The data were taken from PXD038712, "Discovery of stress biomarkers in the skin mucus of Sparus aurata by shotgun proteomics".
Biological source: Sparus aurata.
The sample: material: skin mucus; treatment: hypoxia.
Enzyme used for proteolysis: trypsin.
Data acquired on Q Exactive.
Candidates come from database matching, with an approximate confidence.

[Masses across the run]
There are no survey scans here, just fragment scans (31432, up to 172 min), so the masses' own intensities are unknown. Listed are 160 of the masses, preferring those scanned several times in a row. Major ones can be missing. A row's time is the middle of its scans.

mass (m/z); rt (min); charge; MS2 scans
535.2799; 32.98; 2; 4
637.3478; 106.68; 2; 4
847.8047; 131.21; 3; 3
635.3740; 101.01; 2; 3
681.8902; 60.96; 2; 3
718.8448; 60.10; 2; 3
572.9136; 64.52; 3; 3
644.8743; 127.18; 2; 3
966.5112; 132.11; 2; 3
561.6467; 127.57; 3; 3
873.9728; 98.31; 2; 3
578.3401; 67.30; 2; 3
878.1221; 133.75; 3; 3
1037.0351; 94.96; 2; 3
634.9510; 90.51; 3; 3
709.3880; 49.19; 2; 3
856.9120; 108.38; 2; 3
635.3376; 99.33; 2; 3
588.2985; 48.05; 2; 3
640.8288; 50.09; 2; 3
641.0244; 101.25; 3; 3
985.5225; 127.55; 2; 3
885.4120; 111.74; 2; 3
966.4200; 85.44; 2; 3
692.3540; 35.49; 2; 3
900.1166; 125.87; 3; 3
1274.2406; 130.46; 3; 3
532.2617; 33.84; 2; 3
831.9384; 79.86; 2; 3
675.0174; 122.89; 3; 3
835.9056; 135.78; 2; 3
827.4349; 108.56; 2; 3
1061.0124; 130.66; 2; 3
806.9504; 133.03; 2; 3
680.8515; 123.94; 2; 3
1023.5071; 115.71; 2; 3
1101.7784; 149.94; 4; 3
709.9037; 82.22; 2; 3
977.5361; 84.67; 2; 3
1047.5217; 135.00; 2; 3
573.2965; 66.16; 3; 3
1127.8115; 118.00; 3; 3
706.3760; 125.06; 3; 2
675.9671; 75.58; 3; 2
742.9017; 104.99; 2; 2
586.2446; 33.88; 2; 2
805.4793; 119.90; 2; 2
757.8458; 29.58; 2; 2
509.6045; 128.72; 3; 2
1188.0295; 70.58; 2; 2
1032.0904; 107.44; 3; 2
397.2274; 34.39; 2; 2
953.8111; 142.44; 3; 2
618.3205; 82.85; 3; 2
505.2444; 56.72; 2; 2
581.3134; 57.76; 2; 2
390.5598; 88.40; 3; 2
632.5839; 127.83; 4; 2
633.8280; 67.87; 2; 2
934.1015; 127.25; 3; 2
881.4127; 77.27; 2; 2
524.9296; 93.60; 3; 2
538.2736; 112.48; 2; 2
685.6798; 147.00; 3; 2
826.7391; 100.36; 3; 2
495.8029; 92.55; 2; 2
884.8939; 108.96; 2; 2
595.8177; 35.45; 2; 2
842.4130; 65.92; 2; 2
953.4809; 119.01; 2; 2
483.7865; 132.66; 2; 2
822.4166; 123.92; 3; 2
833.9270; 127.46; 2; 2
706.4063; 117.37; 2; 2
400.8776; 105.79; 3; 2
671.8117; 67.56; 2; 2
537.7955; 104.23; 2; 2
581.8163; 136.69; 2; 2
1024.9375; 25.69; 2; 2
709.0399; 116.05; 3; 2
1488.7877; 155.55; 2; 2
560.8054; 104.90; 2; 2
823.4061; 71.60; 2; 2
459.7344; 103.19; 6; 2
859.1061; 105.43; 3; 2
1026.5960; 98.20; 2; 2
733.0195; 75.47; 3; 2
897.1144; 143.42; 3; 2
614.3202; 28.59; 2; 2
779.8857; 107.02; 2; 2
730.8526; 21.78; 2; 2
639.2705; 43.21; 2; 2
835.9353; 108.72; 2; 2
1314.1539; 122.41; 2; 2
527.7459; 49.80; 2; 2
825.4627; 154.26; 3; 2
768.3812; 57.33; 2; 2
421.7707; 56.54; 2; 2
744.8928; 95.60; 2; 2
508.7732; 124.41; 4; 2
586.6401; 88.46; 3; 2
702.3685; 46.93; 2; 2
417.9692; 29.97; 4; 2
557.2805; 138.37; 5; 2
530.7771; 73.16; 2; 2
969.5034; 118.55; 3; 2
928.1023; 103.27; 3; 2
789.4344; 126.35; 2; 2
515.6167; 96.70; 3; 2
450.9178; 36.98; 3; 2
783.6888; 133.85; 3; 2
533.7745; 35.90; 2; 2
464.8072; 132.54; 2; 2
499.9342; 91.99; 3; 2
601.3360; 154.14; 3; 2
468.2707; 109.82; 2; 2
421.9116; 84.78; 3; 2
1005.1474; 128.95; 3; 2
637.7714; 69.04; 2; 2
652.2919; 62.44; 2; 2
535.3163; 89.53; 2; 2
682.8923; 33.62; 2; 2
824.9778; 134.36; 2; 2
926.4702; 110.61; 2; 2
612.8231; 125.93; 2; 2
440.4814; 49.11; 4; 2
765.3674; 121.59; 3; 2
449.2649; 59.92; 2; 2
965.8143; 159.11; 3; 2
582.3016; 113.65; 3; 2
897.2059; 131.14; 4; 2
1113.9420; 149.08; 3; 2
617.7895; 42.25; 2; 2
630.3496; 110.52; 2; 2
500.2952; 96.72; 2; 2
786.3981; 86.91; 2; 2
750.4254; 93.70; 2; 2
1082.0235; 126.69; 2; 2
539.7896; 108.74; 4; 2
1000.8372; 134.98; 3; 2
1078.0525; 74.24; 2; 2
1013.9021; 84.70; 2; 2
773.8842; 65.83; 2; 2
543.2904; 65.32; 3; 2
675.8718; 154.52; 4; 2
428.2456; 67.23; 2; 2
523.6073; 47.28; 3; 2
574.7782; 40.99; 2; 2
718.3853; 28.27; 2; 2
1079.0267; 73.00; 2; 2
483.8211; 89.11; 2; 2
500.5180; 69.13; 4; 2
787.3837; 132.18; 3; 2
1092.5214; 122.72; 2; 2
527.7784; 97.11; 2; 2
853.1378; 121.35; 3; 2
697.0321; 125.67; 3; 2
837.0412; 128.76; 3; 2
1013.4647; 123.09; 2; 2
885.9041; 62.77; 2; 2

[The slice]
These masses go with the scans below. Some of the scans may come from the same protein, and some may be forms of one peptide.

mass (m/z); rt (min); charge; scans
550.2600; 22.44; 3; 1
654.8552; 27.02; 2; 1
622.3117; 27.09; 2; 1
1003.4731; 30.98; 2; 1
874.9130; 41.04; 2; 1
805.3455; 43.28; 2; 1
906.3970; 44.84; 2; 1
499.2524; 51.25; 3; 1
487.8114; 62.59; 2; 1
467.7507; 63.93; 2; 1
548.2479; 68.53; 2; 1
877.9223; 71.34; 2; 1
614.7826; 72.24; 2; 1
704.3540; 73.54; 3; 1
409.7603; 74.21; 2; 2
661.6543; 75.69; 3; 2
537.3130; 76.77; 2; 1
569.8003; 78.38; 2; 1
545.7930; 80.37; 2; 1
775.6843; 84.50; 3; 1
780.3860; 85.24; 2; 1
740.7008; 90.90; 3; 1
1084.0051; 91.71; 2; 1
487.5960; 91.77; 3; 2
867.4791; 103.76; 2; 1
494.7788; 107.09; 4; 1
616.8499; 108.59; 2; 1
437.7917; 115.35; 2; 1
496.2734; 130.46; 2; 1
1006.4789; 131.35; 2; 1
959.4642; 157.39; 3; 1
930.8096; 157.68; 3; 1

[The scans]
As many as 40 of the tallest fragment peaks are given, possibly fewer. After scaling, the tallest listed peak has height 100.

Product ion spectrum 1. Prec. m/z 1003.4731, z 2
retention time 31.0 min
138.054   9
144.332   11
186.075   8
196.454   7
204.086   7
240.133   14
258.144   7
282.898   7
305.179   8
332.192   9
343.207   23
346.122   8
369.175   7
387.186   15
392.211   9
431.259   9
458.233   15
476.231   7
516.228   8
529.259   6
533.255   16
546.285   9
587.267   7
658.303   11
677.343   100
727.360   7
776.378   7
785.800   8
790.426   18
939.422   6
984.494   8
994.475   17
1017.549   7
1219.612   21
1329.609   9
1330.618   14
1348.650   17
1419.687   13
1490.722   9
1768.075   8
Peaks accounted for:
mz,ion
305.179,y3 +GTK
392.211,y4 +S
677.343,y7 +PST
790.426,y8 +L
1017.549,y10 +QV
1219.612,y12 +SD
1348.650,y13 +E
1419.687,y14 +A
1490.722,y15 +A
258.144,b2 +EK
387.186,b3 +E
516.228,b4 +E
587.267,b5 +A
658.303,b6 +A
1329.609,b12
476.231,y5-NH3
240.133,b2-H2O
369.175,b3-H2O
994.475,parent-H2O++
1330.618,b12 isotope
Suggested sequence: EKEEAAESDQVLPSTSGTK - probable, 90%

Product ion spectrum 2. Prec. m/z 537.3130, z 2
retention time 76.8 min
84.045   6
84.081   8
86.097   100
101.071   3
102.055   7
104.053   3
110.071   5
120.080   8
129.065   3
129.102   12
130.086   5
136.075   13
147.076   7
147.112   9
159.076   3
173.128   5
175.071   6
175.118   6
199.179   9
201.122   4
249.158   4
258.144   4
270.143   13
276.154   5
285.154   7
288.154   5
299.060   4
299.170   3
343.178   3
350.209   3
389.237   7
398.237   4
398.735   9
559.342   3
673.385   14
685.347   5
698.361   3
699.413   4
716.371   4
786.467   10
Peaks accounted for:
mz,ion
147.112,y1 +K
276.154,y2 +E
389.237,y3 +I
559.342,y5 +AV
673.385,y6 +N
786.467,y7 +I
175.071,b2 +SS
288.154,b3 +L
129.102,y1-H2O
130.086,y1-NH3
258.144,y2-H2O
270.143,b3-H2O
147.076,a2
173.128,int SL-CO
201.122,int SL
285.154,int NAV
299.170,int INA
398.237,int INAV
84.045,imm. E-H2O
84.081,imm. K-NH3
86.097,imm. L/I
102.055,imm. E
Suggested sequence: SSLINAVIEK - secure, 99%

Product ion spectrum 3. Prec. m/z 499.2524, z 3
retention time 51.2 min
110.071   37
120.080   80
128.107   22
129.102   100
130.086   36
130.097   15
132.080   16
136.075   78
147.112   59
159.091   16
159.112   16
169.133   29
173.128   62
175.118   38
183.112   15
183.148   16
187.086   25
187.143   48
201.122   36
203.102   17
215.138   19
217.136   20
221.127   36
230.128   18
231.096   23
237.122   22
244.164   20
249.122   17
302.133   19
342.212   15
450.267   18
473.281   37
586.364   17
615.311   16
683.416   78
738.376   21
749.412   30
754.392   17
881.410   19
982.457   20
Peaks accounted for:
mz,ion
147.112,y1 +K
615.311,y5
881.410,y7 +HE
982.457,y8 +T
201.122,b2 +VT
129.102,y1-H2O
130.086,y1-NH3
183.112,b2-H2O
173.128,a2
302.133,int TEA
110.071,imm. H
120.080,imm. F
136.075,imm. Y
Suggested sequence: VTEALTHEGFTYK - probable, 90%

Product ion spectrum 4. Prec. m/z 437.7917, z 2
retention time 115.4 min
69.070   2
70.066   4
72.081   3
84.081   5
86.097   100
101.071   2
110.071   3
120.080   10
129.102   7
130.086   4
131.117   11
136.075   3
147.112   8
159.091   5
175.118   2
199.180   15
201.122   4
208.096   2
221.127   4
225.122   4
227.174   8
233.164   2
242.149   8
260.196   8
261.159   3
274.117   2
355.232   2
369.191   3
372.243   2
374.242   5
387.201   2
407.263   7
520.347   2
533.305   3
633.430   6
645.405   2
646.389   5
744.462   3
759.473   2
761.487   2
Peaks accounted for:
mz,ion
147.112,y1 +K
260.196,y2 +L
407.263,y3 +F
520.347,y4 +I
633.430,y5 +L
761.487,y6 +Q
242.149,b2 +LQ
355.232,b3 +L
129.102,y1-H2O
130.086,y1-NH3
744.462,y6-NH3
225.122,b2-NH3
199.180,int LI-CO
227.174,int LI
233.164,int IF-CO
261.159,int IF
374.242,int LIF
84.081,imm. K-NH3
86.097,imm. L/I
101.071,imm. Q
120.080,imm. F
Suggested sequence: LQLIFLK - secure, 98%

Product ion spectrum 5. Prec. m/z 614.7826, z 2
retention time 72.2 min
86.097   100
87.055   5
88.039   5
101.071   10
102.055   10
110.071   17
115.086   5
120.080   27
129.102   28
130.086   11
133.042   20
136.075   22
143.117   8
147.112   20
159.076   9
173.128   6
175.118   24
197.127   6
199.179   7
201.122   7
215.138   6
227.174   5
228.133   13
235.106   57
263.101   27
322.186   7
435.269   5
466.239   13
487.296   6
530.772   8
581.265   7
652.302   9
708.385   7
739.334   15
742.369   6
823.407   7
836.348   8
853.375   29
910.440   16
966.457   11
Peaks accounted for:
mz,ion
175.118,y1 +R
466.239,y3 +YQ
581.265,y4 +D
652.302,y5 +A
739.334,y6 +S
853.375,y7 +N
966.457,y8 +L
263.101,b2 +DF
836.348,y7-NH3
88.039,a1
235.106,a2
159.076,int SA
228.133,int LN
86.097,imm. L/I
87.055,imm. N
101.071,imm. Q
120.080,imm. F
136.075,imm. Y
Suggested sequence: DFLNSADYQR - secure, 99%

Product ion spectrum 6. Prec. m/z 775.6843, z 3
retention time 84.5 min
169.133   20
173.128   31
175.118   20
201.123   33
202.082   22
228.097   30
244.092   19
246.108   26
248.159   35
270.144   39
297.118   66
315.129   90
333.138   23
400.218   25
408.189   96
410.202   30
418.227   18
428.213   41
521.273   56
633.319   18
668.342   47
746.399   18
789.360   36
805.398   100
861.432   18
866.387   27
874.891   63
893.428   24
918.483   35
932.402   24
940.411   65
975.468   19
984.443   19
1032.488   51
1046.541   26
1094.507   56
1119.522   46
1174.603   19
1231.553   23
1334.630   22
Peaks accounted for:
mz,ion
248.159,y2 +TK
408.189,y3 +C[Carbamidomethyl]
521.273,y4 +I
668.342,y5 +F
805.398,y6 +H
918.483,y7 +I
1046.541,y8 +Q
1174.603,y9 +Q
1334.630,y10 +C[Carbamidomethyl]
789.360,y13++ +GGE
874.891,y15++ +GN
940.411,y16++ +M
246.108,b3 +SAS
333.138,b4 +S
866.387,y15-NH3++
228.097,b3-H2O
315.129,b4-H2O
428.213,b5-H2O
173.128,int SI-CO
201.123,int SI
244.092,int GGE
Suggested sequence: SASSIMGNGGEC[Carbamidomethyl]QQIHFIC[Carbamidomethyl]TK - uncertain, 50%; alternatively SASSLMGNGGEC[Carbamidomethyl]QQIHFIC[Carbamidomethyl]TK - uncertain, 50%
Leucine and isoleucine cannot be told apart here.

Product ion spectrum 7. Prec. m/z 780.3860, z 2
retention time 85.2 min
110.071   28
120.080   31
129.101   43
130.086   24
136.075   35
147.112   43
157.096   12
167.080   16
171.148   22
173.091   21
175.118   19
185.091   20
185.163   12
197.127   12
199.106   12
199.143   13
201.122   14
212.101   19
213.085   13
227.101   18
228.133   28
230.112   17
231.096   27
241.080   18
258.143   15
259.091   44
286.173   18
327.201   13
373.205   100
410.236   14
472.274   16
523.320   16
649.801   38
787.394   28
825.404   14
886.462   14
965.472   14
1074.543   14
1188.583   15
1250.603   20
Peaks accounted for:
mz,ion
147.112,y1 +K
373.205,y3 +PE
472.274,y4 +V
787.394,y6 +WE
886.462,y7 +V
1074.543,y9 +ST
1188.583,y10 +N
259.091,b2 +EE
129.101,y1-H2O
130.086,y1-NH3
258.143,y2-H2O
241.080,b2-H2O
231.096,a2
Suggested sequence: EEINSTVWEVPEK - secure, 99%

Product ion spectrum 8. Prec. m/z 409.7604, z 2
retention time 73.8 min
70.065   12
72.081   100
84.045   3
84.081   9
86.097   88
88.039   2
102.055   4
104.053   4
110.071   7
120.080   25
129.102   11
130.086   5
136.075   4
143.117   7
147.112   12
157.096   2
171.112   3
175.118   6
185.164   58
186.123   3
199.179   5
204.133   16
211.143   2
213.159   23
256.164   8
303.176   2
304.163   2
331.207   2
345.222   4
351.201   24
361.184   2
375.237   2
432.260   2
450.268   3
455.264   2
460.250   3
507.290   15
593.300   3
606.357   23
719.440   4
Peaks accounted for:
mz,ion
147.112,y1 +K
204.133,y2 +G
351.201,y3 +F
450.268,y4 +V
507.290,y5 +G
606.357,y6 +V
719.440,y7 +L
213.159,b2 +VL
129.102,y1-H2O
130.086,y1-NH3
186.123,y2-H2O
432.260,y4-H2O
185.164,a2
157.096,int VG
256.164,int VGV
304.163,int GVF
361.184,int GVFG
72.081,imm. V
84.081,imm. K-NH3
86.097,imm. L/I
120.080,imm. F
Suggested sequence: VLVGVFGK - secure, 99%

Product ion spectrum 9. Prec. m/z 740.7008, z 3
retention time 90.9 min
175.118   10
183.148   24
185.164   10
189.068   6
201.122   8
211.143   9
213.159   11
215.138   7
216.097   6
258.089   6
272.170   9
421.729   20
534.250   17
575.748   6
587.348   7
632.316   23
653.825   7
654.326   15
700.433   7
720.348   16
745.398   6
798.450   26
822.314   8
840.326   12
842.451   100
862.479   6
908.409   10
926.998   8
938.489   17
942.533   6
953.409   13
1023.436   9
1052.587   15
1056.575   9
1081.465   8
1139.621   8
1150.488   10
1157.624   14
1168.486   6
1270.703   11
Peaks accounted for:
mz,ion
175.118,y1 +R
632.316,y5
745.398,y6 +I
842.451,y7 +P
421.729,y7++
1052.587,y9 +PI
1139.621,y10 +S
840.326,b7
953.409,b8 +L
1081.465,b9 +Q
822.314,b7-H2O
1150.488,b10-H2O
575.748,b10-H2O++
183.148,int PI-CO
185.164,int VL-CO
211.143,int PI
213.159,int VL
215.138,int IT
216.097,int QS
258.089,int C[Carbamidomethyl]P
Suggested sequence: EAENHC[Carbamidomethyl]VLQSPIPITC[Carbamidomethyl]PVR - probable, 90%

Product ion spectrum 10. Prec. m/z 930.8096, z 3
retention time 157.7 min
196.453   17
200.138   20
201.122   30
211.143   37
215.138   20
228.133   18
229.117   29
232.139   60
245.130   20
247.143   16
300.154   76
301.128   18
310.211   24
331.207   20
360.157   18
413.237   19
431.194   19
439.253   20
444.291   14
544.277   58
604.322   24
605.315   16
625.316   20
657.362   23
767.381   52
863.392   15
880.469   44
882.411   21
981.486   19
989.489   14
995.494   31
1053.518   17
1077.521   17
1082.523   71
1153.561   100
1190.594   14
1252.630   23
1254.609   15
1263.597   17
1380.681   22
Peaks accounted for:
mz,ion
232.139,y2 +GR
331.207,y3 +V
444.291,y4 +L
604.322,y5 +C[Carbamidomethyl]
767.381,y6 +Y
880.469,y7 +I
995.494,y8 +D
1082.523,y9 +S
1153.561,y10 +A
1252.630,y11 +V
1380.681,y12 +Q
300.154,b3 +ALD
413.237,b4 +I
544.277,b5 +M
657.362,b6 +L
200.138,int QV-CO
201.122,int LD-CO
211.143,int LP
228.133,int QV
229.117,int LD
245.130,int IM
310.211,int PLV
360.157,int DIM
439.253,int PLVE
625.316,int PLVEGE
Suggested sequence: ALDIMLPLVEGEEQVASDIYC[Carbamidomethyl]LVGR - secure, 99%

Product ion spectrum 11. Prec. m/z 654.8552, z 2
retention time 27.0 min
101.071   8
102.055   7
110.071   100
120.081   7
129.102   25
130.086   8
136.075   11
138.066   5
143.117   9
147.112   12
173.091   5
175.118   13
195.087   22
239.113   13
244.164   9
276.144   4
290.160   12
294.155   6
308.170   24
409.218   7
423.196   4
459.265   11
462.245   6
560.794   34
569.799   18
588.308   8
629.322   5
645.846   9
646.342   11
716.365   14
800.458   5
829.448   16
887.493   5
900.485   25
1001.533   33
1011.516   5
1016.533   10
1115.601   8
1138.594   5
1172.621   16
Peaks accounted for:
mz,ion
175.118,y1 +R
459.265,y4 +GIN
588.308,y5 +E
716.365,y6 +Q
829.448,y7 +I
900.485,y8 +A
1001.533,y9 +T
1138.594,y10 +H
569.799,y10++
308.170,b3 +AVH
409.218,b4 +T
560.794,y10-H2O++
290.160,b3-H2O
462.245,b5-H2O
143.117,a2
645.846,parent-H2O++
646.342,parent-NH3++
173.091,int TA
239.113,int HT
101.071,imm. Q
102.055,imm. E
110.071,imm. H
Suggested sequence: AVHTAIQEGINR - secure, 99%

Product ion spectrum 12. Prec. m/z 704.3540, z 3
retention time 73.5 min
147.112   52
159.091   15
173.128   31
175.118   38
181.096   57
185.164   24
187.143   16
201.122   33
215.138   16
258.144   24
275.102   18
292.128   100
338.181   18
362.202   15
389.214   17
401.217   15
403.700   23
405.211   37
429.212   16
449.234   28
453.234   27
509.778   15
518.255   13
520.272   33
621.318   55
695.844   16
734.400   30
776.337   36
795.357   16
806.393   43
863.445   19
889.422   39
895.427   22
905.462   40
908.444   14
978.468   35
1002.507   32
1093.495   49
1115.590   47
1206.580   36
Peaks accounted for:
mz,ion
147.112,y1 +K
362.202,y3 +SQ
449.234,y4 +S
520.272,y5 +A
621.318,y6 +T
734.400,y7 +L
863.445,y8 +E
978.468,y9 +D
1093.495,y10 +D
1206.580,y11 +L
338.181,b6++
806.393,b7 +M
403.700,b7++
905.462,b8 +V
453.234,b8++
509.778,b9++ +L
258.144,y2-NH3
187.143,int LT-CO
215.138,int LT
Suggested sequence: KHNTPPMVLDDELTASSQK - secure, 99%

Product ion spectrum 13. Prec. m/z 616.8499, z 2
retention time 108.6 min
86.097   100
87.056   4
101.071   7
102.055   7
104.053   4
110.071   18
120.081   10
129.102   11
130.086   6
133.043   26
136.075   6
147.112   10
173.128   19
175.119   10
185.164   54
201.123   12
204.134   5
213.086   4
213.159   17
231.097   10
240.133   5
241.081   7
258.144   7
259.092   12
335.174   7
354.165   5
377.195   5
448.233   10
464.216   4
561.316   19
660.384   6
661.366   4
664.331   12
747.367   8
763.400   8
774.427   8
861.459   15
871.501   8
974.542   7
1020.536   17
Peaks accounted for:
mz,ion
147.112,y1 +K
204.134,y2 +G
335.174,y3 +M
464.216,y4 +E
664.331,y6 +SL
763.400,y7 +V
1020.536,y10 +GSL
213.159,b2 +VL
129.102,y1-H2O
130.086,y1-NH3
185.164,a2
173.128,int SL-CO
201.123,int SL
240.133,int LGS-H2O
258.144,int LGS
86.097,imm. L/I
102.055,imm. E
104.053,imm. M
Suggested sequence: VLGSLVSLEMGK - secure, 99%
Probably mixed in: EELSNVLAAMR, 2+, precursor 616.82. Ions: y1 175.119, b2 259.092, y3 377.195, y4 448.233, y5 561.316, y6 660.384, y7 774.427, y8 861.459, y9 974.542

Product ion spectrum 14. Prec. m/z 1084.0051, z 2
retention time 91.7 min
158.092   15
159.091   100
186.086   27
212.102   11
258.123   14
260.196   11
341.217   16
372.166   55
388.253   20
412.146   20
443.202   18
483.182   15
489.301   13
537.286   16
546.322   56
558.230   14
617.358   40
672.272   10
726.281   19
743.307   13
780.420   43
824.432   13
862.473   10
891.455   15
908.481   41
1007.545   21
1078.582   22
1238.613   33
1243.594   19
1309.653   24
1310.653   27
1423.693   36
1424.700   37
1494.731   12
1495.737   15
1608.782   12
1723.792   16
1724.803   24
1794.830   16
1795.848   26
Peaks accounted for: -
Suggested sequence: no confident match

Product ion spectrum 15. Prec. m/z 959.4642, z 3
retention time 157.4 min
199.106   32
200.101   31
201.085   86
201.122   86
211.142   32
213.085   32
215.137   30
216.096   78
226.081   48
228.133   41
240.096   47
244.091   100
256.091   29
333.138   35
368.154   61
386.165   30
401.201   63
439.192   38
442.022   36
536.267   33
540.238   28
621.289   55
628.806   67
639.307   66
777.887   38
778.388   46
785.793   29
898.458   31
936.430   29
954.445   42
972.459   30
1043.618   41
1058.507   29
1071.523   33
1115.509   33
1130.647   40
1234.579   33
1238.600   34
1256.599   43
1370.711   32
Peaks accounted for:
mz,ion
333.138,y3 +NEA
386.165,b4
972.459,b10
1071.523,b11 +V
1256.599,b13 +NA
201.085,y2-H2O
240.096,b3-H2O
368.154,b4-H2O
439.192,b5-H2O
540.238,b6-H2O
639.307,b7-H2O
954.445,b10-H2O
1238.600,b13-H2O
200.101,int AAG
Suggested sequence: EGAQATVDSLVNALNAAGFSQIADSLNEA - uncertain, 60%

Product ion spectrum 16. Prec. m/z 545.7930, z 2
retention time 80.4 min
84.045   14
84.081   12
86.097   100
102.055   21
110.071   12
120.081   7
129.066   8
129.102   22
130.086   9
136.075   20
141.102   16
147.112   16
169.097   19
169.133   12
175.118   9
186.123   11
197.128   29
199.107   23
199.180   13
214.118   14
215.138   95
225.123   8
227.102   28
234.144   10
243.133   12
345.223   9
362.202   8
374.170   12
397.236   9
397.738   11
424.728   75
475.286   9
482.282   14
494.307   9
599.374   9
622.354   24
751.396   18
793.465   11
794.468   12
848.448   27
Peaks accounted for:
mz,ion
147.112,y1 +K
234.144,y2 +S
362.202,y3 +Q
475.286,y4 +L
622.354,y5 +F
751.396,y6 +E
848.448,y7 +P
424.728,y7++
243.133,b2 +EI
129.102,y1-H2O
130.086,y1-NH3
225.123,b2-H2O
102.055,a1
215.138,a2
199.107,int PE-CO
227.102,int PE
374.170,int PEF
84.045,imm. E-H2O
84.081,imm. K-NH3
86.097,imm. L/I
120.081,imm. F
Suggested sequence: EIPEFLQSK - secure, 99%

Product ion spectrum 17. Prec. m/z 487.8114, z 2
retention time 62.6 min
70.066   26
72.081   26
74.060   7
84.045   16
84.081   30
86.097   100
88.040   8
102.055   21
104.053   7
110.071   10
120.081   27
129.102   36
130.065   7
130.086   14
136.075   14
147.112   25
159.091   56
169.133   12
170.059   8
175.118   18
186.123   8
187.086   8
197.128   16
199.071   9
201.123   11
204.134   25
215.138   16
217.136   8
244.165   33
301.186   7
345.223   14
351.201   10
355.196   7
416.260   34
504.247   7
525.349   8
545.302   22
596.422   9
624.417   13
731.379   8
Relative to scan 8, this peptide measures about 156.10 Da heavier. Recurring here: that scan's y1, y2 and y3.
Peaks accounted for:
mz,ion
147.112,y1 +K
204.134,y2 +G
351.201,y3 +F
525.349,b5
624.417,b6 +V
129.102,y1-H2O
130.086,y1-NH3
186.123,y2-H2O
596.422,a6
72.081,imm. V
84.081,imm. K-NH3
86.097,imm. L/I
120.081,imm. F
Suggested sequence: RVLVGVFGK - secure, 99%

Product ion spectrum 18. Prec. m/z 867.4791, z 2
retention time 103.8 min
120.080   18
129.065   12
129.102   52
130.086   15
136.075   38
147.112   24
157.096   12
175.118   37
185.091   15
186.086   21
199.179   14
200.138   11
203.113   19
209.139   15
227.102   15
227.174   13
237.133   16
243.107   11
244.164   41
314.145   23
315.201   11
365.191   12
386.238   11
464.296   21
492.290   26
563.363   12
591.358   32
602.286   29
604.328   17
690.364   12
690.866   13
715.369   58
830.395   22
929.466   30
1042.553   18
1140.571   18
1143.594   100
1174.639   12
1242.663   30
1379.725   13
Peaks accounted for:
mz,ion
175.118,y1 +R
602.286,y6
715.369,y7 +L
830.395,y8 +D
929.466,y9 +V
1042.553,y10 +I
1143.594,y11 +T
1242.663,y12 +V
1379.725,y13 +H
690.364,y13++
227.174,b2 +LL
492.290,b4 +QH
591.358,b5 +V
199.179,a2
464.296,a4
563.363,a5
209.139,int HV-CO
237.133,int HV
365.191,int QHV
690.866,y13++ isotope
Suggested sequence: LLQHVTIVDLPGTGDR - favoured, 80%; alternatively LLQHVTLVDLPGTGDR - outside chance, 15%
Leucine and isoleucine cannot be told apart here.
Probably mixed in: AGGQVM[Oxidation]TFDQLALAAPK, 2+, precursor 867.45. Ions: b2 129.065, y1 147.112, b3 186.086, y2 244.164, b4 314.145, y3 315.201, y4 386.238, y11 1174.639

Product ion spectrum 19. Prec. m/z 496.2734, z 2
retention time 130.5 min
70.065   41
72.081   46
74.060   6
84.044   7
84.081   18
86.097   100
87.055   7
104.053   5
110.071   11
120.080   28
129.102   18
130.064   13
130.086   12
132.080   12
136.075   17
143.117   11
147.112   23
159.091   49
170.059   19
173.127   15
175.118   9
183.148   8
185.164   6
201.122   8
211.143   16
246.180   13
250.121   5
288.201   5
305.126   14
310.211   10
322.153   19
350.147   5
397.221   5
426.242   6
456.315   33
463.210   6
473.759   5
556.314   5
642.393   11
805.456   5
Peaks accounted for:
mz,ion
147.112,y1 +K
246.180,y2 +V
456.315,y4 +PL
642.393,y5 +W
805.456,y6 +Y
350.147,b2 +WY
129.102,y1-H2O
130.086,y1-NH3
322.153,a2
183.148,int PL-CO
211.143,int PL
310.211,int PLV
397.221,int WPL
70.065,imm. P
72.081,imm. V
84.081,imm. K-NH3
86.097,imm. L/I
136.075,imm. Y
159.091,imm. W
Suggested sequence: WYWPLVK - secure, 99%

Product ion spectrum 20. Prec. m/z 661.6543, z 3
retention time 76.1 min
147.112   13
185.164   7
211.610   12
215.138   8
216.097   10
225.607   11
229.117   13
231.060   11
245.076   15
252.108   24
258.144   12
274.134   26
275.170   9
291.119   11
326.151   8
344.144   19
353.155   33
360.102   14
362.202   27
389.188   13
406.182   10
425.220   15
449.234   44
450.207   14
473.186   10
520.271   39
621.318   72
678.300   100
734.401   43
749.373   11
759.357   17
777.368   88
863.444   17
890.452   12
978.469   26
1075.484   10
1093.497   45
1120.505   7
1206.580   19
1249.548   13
Compared with scan 12, the neutral mass is about 128.10 Da lighter. Shared peaks include that scan's y4, y5, y6, y7, y8, y9, y10 and y11. Shifted by that mass, divided by the ion's charge: that scan's b6++ to 274.134 (b5++ here), b7 to 678.300 (b6 here), b8 to 777.368 (b7 here), b8++ to 389.188 (b7++ here).
Peaks accounted for:
mz,ion
147.112,y1 +K
275.170,y2 +Q
362.202,y3 +S
449.234,y4 +S
520.271,y5 +A
621.318,y6 +T
734.401,y7 +L
863.444,y8 +E
978.469,y9 +D
1093.497,y10 +D
1206.580,y11 +L
252.108,b2 +HN
353.155,b3 +T
450.207,b4 +P
225.607,b4++
274.134,b5++ +P
678.300,b6 +M
777.368,b7 +V
389.188,b7++
890.452,b8 +L
1120.505,b10 +DD
1249.548,b11 +E
258.144,y2-NH3
1075.484,y10-H2O
759.357,b7-H2O
749.373,a7
215.138,int LT
216.097,int NT
229.117,int LD
231.060,int DD
245.076,int DE
326.151,int PPM
344.144,int LDD
360.102,int DDE
425.220,int PPMV
473.186,int LDDE
Suggested sequence: HNTPPMVLDDELTASSQK - secure, 99%

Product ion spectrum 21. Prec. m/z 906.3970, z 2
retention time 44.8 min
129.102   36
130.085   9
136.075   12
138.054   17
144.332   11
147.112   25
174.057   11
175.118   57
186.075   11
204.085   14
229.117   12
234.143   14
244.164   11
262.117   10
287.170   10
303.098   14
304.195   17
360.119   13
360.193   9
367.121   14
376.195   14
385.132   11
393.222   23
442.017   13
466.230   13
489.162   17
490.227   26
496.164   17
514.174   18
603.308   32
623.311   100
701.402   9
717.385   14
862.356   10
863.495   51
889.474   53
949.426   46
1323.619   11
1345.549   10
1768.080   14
Peaks accounted for: -
Suggested sequence: unidentified

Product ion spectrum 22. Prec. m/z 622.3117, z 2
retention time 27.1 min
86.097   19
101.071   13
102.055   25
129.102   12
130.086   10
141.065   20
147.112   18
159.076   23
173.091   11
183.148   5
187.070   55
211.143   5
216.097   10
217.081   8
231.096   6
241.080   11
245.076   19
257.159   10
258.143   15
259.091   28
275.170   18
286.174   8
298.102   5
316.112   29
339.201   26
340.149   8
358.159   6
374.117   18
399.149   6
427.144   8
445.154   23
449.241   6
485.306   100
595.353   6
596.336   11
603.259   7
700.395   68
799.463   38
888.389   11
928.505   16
Peaks accounted for: -
Suggested sequence: unidentified

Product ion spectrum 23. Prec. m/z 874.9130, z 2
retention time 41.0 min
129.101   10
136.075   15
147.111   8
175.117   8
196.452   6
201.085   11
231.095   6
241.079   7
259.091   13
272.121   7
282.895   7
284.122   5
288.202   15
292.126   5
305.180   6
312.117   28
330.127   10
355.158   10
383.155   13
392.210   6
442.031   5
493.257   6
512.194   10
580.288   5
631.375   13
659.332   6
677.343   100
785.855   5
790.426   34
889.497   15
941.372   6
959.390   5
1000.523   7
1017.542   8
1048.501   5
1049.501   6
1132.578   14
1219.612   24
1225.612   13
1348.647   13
Relative to scan 1, the neutral mass is about 257.12 Da lighter. Shared peaks include scan 1's y3, y4, y7, y8, y10, y12 and y13.
Peaks accounted for:
mz,ion
147.111,y1 +K
305.180,y3 +GT
392.210,y4 +S
493.257,y5 +T
580.288,y6 +S
677.343,y7 +P
790.426,y8 +L
889.497,y9 +V
1017.542,y10 +Q
1132.578,y11 +D
1219.612,y12 +S
1348.647,y13 +E
259.091,b2 +EE
330.127,b3 +A
959.390,b9
129.101,y1-H2O
659.332,y7-H2O
1000.523,y10-NH3
241.079,b2-H2O
312.117,b3-H2O
383.155,b4-H2O
512.194,b5-H2O
941.372,b9-H2O
231.095,a2
201.085,int EA
272.121,int EAA
Suggested sequence: EEAAESDQVLPSTSGTK - secure, 99%

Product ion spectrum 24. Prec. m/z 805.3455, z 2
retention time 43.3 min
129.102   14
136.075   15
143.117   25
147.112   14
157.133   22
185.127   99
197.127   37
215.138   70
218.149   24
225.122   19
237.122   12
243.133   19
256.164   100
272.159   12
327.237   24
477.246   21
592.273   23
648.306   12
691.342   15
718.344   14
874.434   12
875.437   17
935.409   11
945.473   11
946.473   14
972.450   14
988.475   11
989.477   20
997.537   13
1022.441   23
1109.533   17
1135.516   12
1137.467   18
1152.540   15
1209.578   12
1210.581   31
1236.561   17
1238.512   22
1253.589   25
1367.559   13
Peaks accounted for:
mz,ion
147.112,y1 +K
218.149,y2 +A
477.246,y4 +MQ
592.273,y5 +D
691.342,y6 +V
935.409,y8 +ED
1022.441,y9 +S
1137.467,y10 +D
1238.512,y11 +T
1367.559,y12 +E
243.133,b2 +EI
129.102,y1-H2O
225.122,b2-H2O
215.138,a2
Suggested sequence: EIETDSEDVDMQAK - secure, 99%

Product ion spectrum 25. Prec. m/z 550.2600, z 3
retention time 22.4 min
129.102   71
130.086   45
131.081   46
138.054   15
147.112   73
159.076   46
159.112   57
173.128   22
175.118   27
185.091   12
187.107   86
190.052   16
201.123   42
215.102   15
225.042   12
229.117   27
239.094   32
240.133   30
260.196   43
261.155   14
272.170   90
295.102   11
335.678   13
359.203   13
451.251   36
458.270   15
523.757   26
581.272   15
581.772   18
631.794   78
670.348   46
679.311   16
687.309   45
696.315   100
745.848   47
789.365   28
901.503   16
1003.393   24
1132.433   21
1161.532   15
Peaks accounted for:
mz,ion
147.112,y1 +K
260.196,y2 +I
523.757,y8++
1161.532,y9 +D
581.272,y9++
631.794,y10++ +T
696.315,y11++ +E
745.848,y12++ +V
789.365,y13++ +S
159.076,b2 +AS
129.102,y1-H2O
130.086,y1-NH3
687.309,y11-H2O++
240.133,b3-H2O
131.081,a2
159.112,int SV-CO
187.107,int SV
201.123,int VE-CO
229.117,int VE
581.772,y9++ isotope
Suggested sequence: ASVETDEENREEIK - secure, 99%

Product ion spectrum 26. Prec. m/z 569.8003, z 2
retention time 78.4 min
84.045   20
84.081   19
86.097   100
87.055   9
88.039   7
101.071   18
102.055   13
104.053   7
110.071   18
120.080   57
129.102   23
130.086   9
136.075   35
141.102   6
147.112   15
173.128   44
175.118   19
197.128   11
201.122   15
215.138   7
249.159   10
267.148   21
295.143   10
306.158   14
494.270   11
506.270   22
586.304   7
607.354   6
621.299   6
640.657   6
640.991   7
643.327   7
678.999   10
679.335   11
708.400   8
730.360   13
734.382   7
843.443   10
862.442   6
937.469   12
Peaks accounted for:
mz,ion
175.118,y1 +R
306.158,y2 +M
621.299,y5 +VTD
734.382,y6 +L
862.442,y7 +Q
249.159,a2
84.045,imm. Q-NH3
86.097,imm. L/I
88.039,imm. D
101.071,imm. Q
104.053,imm. M
136.075,imm. Y
Suggested sequence: IYQLVTDMR - probable, 90%
Probably mixed in: SLNDTIFATR, 2+, precursor 569.30. Ions: b2 201.122, y4 494.270, y5 607.354, y6 708.400, y8 937.469

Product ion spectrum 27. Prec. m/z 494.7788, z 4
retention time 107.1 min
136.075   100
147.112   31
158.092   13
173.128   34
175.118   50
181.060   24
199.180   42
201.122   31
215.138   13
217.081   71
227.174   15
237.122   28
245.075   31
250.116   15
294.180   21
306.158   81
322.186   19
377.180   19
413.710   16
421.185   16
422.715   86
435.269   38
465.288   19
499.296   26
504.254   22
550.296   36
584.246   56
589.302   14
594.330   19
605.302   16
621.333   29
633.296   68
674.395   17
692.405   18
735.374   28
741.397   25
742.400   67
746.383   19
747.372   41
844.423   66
Peaks accounted for:
mz,ion
147.112,y1 +K
589.302,y5
747.372,y7 +GT
844.423,y8 +P
422.715,y8++
227.174,b2 +LL
692.405,b6
413.710,y8-H2O++
674.395,b6-H2O
199.180,a2
Suggested sequence: LLQHVTIVDLPGTGDRNK - favoured, 75%; alternatively LLQHVTLVDLPGTGDRNK - outside chance, 15%
Leucine and isoleucine cannot be told apart here.

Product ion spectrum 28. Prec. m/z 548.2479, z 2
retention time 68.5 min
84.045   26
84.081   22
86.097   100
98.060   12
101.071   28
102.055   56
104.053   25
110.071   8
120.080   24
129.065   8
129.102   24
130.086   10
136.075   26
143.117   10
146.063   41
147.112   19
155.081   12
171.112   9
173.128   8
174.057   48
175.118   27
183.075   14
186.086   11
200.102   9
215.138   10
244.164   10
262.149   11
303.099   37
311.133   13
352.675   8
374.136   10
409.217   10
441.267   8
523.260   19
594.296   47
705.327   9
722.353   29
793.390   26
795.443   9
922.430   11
Peaks accounted for:
mz,ion
175.118,y1 +R
262.149,y2 +S
409.217,y3 +F
523.260,y4 +N
594.296,y5 +A
722.353,y6 +Q
793.390,y7 +A
922.430,y8 +E
174.057,b1 +[Acetyl]-M
303.099,b2 +E
374.136,b3 +A
705.327,y6-NH3
352.675,y6-H2O++
146.063,a1
186.086,int AN
200.102,int AQ
84.045,imm. E-H2O
101.071,imm. Q
102.055,imm. E
104.053,imm. M
120.080,imm. F
Suggested sequence: [Acetyl]-MEAQANFSR - secure, 99%

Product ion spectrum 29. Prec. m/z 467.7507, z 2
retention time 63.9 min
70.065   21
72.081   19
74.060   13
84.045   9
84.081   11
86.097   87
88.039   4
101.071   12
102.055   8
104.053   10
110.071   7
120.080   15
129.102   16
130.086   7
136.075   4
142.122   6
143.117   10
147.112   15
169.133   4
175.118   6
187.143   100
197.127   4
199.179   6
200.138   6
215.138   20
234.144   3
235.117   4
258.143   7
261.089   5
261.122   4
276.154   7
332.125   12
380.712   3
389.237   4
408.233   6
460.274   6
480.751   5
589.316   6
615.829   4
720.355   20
Peaks accounted for:
mz,ion
147.112,y1 +K
276.154,y2 +E
389.237,y3 +L
460.274,y4 +A
589.316,y5 +E
720.355,y6 +M
215.138,b2 +TL
129.102,y1-H2O
130.086,y1-NH3
258.143,y2-H2O
197.127,b2-H2O
74.060,a1
187.143,a2
261.089,int ME
332.125,int MEA
84.045,imm. E-H2O
84.081,imm. K-NH3
86.097,imm. L/I
102.055,imm. E
104.053,imm. M
Suggested sequence: TLMEALEK - secure, 99%

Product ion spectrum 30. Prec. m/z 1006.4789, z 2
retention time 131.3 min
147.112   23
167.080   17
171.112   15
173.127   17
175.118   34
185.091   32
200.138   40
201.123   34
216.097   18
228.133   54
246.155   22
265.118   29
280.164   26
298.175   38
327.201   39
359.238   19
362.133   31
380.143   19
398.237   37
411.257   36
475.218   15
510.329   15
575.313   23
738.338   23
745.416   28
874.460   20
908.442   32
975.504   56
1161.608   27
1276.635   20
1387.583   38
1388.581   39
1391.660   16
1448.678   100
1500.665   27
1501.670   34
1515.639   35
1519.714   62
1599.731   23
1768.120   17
Peaks accounted for:
mz,ion
175.118,y1 +R
246.155,y2 +A
359.238,y3 +L
575.313,y5 +TD
745.416,y7 +AV
874.460,y8 +E
975.504,y9 +T
1161.608,y11 +SV
1276.635,y12 +D
1391.660,y13 +D
1448.678,y14 +G
1519.714,y15 +A
380.143,b3 +EYS
362.133,b3-H2O
475.218,b4-H2O
265.118,a2
171.112,int AV
173.127,int SL-CO
201.123,int SL
Suggested sequence: EYSLAGDDSVTEAVTDLAR - secure, 99%

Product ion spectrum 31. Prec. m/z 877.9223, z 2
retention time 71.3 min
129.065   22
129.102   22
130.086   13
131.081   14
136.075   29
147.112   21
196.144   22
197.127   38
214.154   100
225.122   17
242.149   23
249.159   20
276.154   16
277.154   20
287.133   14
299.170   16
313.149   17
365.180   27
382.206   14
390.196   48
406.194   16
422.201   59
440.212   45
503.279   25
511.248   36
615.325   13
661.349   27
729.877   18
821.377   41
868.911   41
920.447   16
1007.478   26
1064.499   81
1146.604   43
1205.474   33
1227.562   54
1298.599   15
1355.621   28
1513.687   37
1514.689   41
Peaks accounted for:
mz,ion
147.112,y1 +K
276.154,y2 +E
390.196,y3 +N
503.279,y4 +I
661.349,y6 +SA
821.377,y7 +C[Carbamidomethyl]
920.447,y8 +V
1007.478,y9 +S
1064.499,y10 +G
1227.562,y11 +Y
1298.599,y12 +A
1355.621,y13 +G
1513.687,y15 +GT
242.149,b2 +QI
299.170,b3 +G
129.102,y1-H2O
130.086,y1-NH3
225.122,b2-NH3
382.206,b4-H2O
440.212,b5-NH3
511.248,b6-NH3
214.154,a2
868.911,parent-H2O++
129.065,int GA
287.133,int GTGA
136.075,imm. Y
1514.689,y15 isotope
Suggested sequence: QIGTGAYGSVC[Carbamidomethyl]SAINEK - secure, 99%

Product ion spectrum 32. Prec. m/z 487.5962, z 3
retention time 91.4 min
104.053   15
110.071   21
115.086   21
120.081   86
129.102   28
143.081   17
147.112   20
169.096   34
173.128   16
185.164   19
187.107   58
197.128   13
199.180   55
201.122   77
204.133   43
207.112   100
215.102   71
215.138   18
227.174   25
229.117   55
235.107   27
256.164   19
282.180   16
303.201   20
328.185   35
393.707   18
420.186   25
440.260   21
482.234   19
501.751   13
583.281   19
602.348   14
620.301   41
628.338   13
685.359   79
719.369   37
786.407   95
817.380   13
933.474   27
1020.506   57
Peaks accounted for:
mz,ion
147.112,y1 +K
204.133,y2 +G
303.201,y3 +V
440.260,y4 +H
628.338,y6 +ST
685.359,y7 +G
786.407,y8 +T
393.707,y8++
933.474,y9 +F
1020.506,y10 +S
215.102,b2 +VD
328.185,b3 +L
129.102,y1-H2O
501.751,y10-H2O++
187.107,a2
173.128,int LS-CO
199.180,int LL-CO
201.122,int LS
207.112,int SF-CO
227.174,int LL
229.117,int DL
235.107,int SF
110.071,imm. H
120.081,imm. F
Suggested sequence: VDLLSFTGSTHVGK - secure, 99%

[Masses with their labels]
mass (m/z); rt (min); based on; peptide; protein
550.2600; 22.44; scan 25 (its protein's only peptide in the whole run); ASVETDEENREEIK; ahctf1 (rests on one peptide)
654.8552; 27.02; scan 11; AVHTAIQEGINR; ACSBG2
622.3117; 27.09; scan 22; unknown; -
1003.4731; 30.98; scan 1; EKEEAAESDQVLPSTSGTK; Nuclear GTPase SLIP-GC-like (A0A671Y207)
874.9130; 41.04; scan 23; EEAAESDQVLPSTSGTK; Nuclear GTPase SLIP-GC-like (A0A671Y207)
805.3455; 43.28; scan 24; EIETDSEDVDMQAK; THOC1
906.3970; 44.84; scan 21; unknown; -
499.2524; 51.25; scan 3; VTEALTHEGFTYK; D2HGDH
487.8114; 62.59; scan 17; RVLVGVFGK; Nuclear GTPase SLIP-GC-like (A0A671Y207)
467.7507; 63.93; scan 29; TLMEALEK; 15-hydroxyprostaglandin dehydrogenase [NAD(+)] (A0A671YDM0)
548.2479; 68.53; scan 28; [Acetyl]-MEAQANFSR; mapk13
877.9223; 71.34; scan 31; QIGTGAYGSVC[Carbamidomethyl]SAINEK; mapk13
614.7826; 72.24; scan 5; DFLNSADYQR; MAP3K6
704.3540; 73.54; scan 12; KHNTPPMVLDDELTASSQK; Im:7150988 (A0A671YVP4)
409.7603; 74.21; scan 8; VLVGVFGK; Nuclear GTPase SLIP-GC-like (A0A671Y207)
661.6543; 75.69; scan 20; HNTPPMVLDDELTASSQK; Im:7150988 (A0A671YVP4)
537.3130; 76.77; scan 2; SSLINAVIEK; a variant or close relative of Nuclear GTPase SLIP-GC-like (A0A671Y207)
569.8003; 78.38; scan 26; IYQLVTDMR; D2HGDH
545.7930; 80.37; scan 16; EIPEFLQSK; Nuclear GTPase SLIP-GC-like (A0A671Y207)
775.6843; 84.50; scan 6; SASSIMGNGGEC[Carbamidomethyl]QQIHFIC[Carbamidomethyl]TK (I or L uncertain); Nuclear GTPase SLIP-GC-like (A0A671Y207)
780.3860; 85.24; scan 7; EEINSTVWEVPEK; mapk13
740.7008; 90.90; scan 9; EAENHC[Carbamidomethyl]VLQSPIPITC[Carbamidomethyl]PVR; ABHD10
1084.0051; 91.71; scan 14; unknown; -
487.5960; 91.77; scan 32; VDLLSFTGSTHVGK; ALDH7A1
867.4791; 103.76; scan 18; LLQHVTIVDLPGTGDR (I or L uncertain); Nuclear GTPase SLIP-GC-like (A0A671Y207)
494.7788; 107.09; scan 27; LLQHVTIVDLPGTGDRNK (I or L uncertain); Nuclear GTPase SLIP-GC-like (A0A671Y207)
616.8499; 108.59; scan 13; VLGSLVSLEMGK; ALDH7A1
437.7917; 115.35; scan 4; LQLIFLK; Nuclear GTPase SLIP-GC-like (A0A671Y207)
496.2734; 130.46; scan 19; WYWPLVK; Nuclear GTPase SLIP-GC-like (A0A671Y207)
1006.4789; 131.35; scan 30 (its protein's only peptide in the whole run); EYSLAGDDSVTEAVTDLAR; SGSM3 (rests on one peptide)
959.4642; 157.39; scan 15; EGAQATVDSLVNALNAAGFSQIADSLNEA (uncertain); THOC1, if the peptide is right
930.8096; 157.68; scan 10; ALDIMLPLVEGEEQVASDIYC[Carbamidomethyl]LVGR; a variant or close relative of MAP3K6

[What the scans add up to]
- Scans 1, 2, 4, 6, 8, 16, 17, 18, 19, 23 and 27: 11 peptides of Nuclear GTPase SLIP-GC-like (LOC115575308, A0A671Y207) or of its close relatives.
- Scans 3 and 26: 2 peptides of D-2-hydroxyglutarate dehydrogenase, mitochondrial (D2HGDH, A0A671YKE4). These scans cover residues 424-436 and 446-454 of its 557 residues.
- Scans 5 and 10: 2 peptides of mitogen-activated protein kinase kinase kinase (MAP3K6, A0A671XJC7) or of its close relatives.
- Scans 7, 28 and 31: 3 peptides of mitogen-activated protein kinase (mapk13, A0A671W2E9). These scans cover residues 1-22 and 28-44 of its 363 residues.
- Scans 12 and 20: 2 peptides of Im:7150988 (LOC115581205, A0A671YVP4). These scans cover residues 20-38 of its 149 residues.
- Scans 13 and 32: 2 peptides of aldehyde dehydrogenase (NAD(+)) (ALDH7A1, A0A671URL5). These scans cover residues 118-129 and 258-271 of its 467 residues.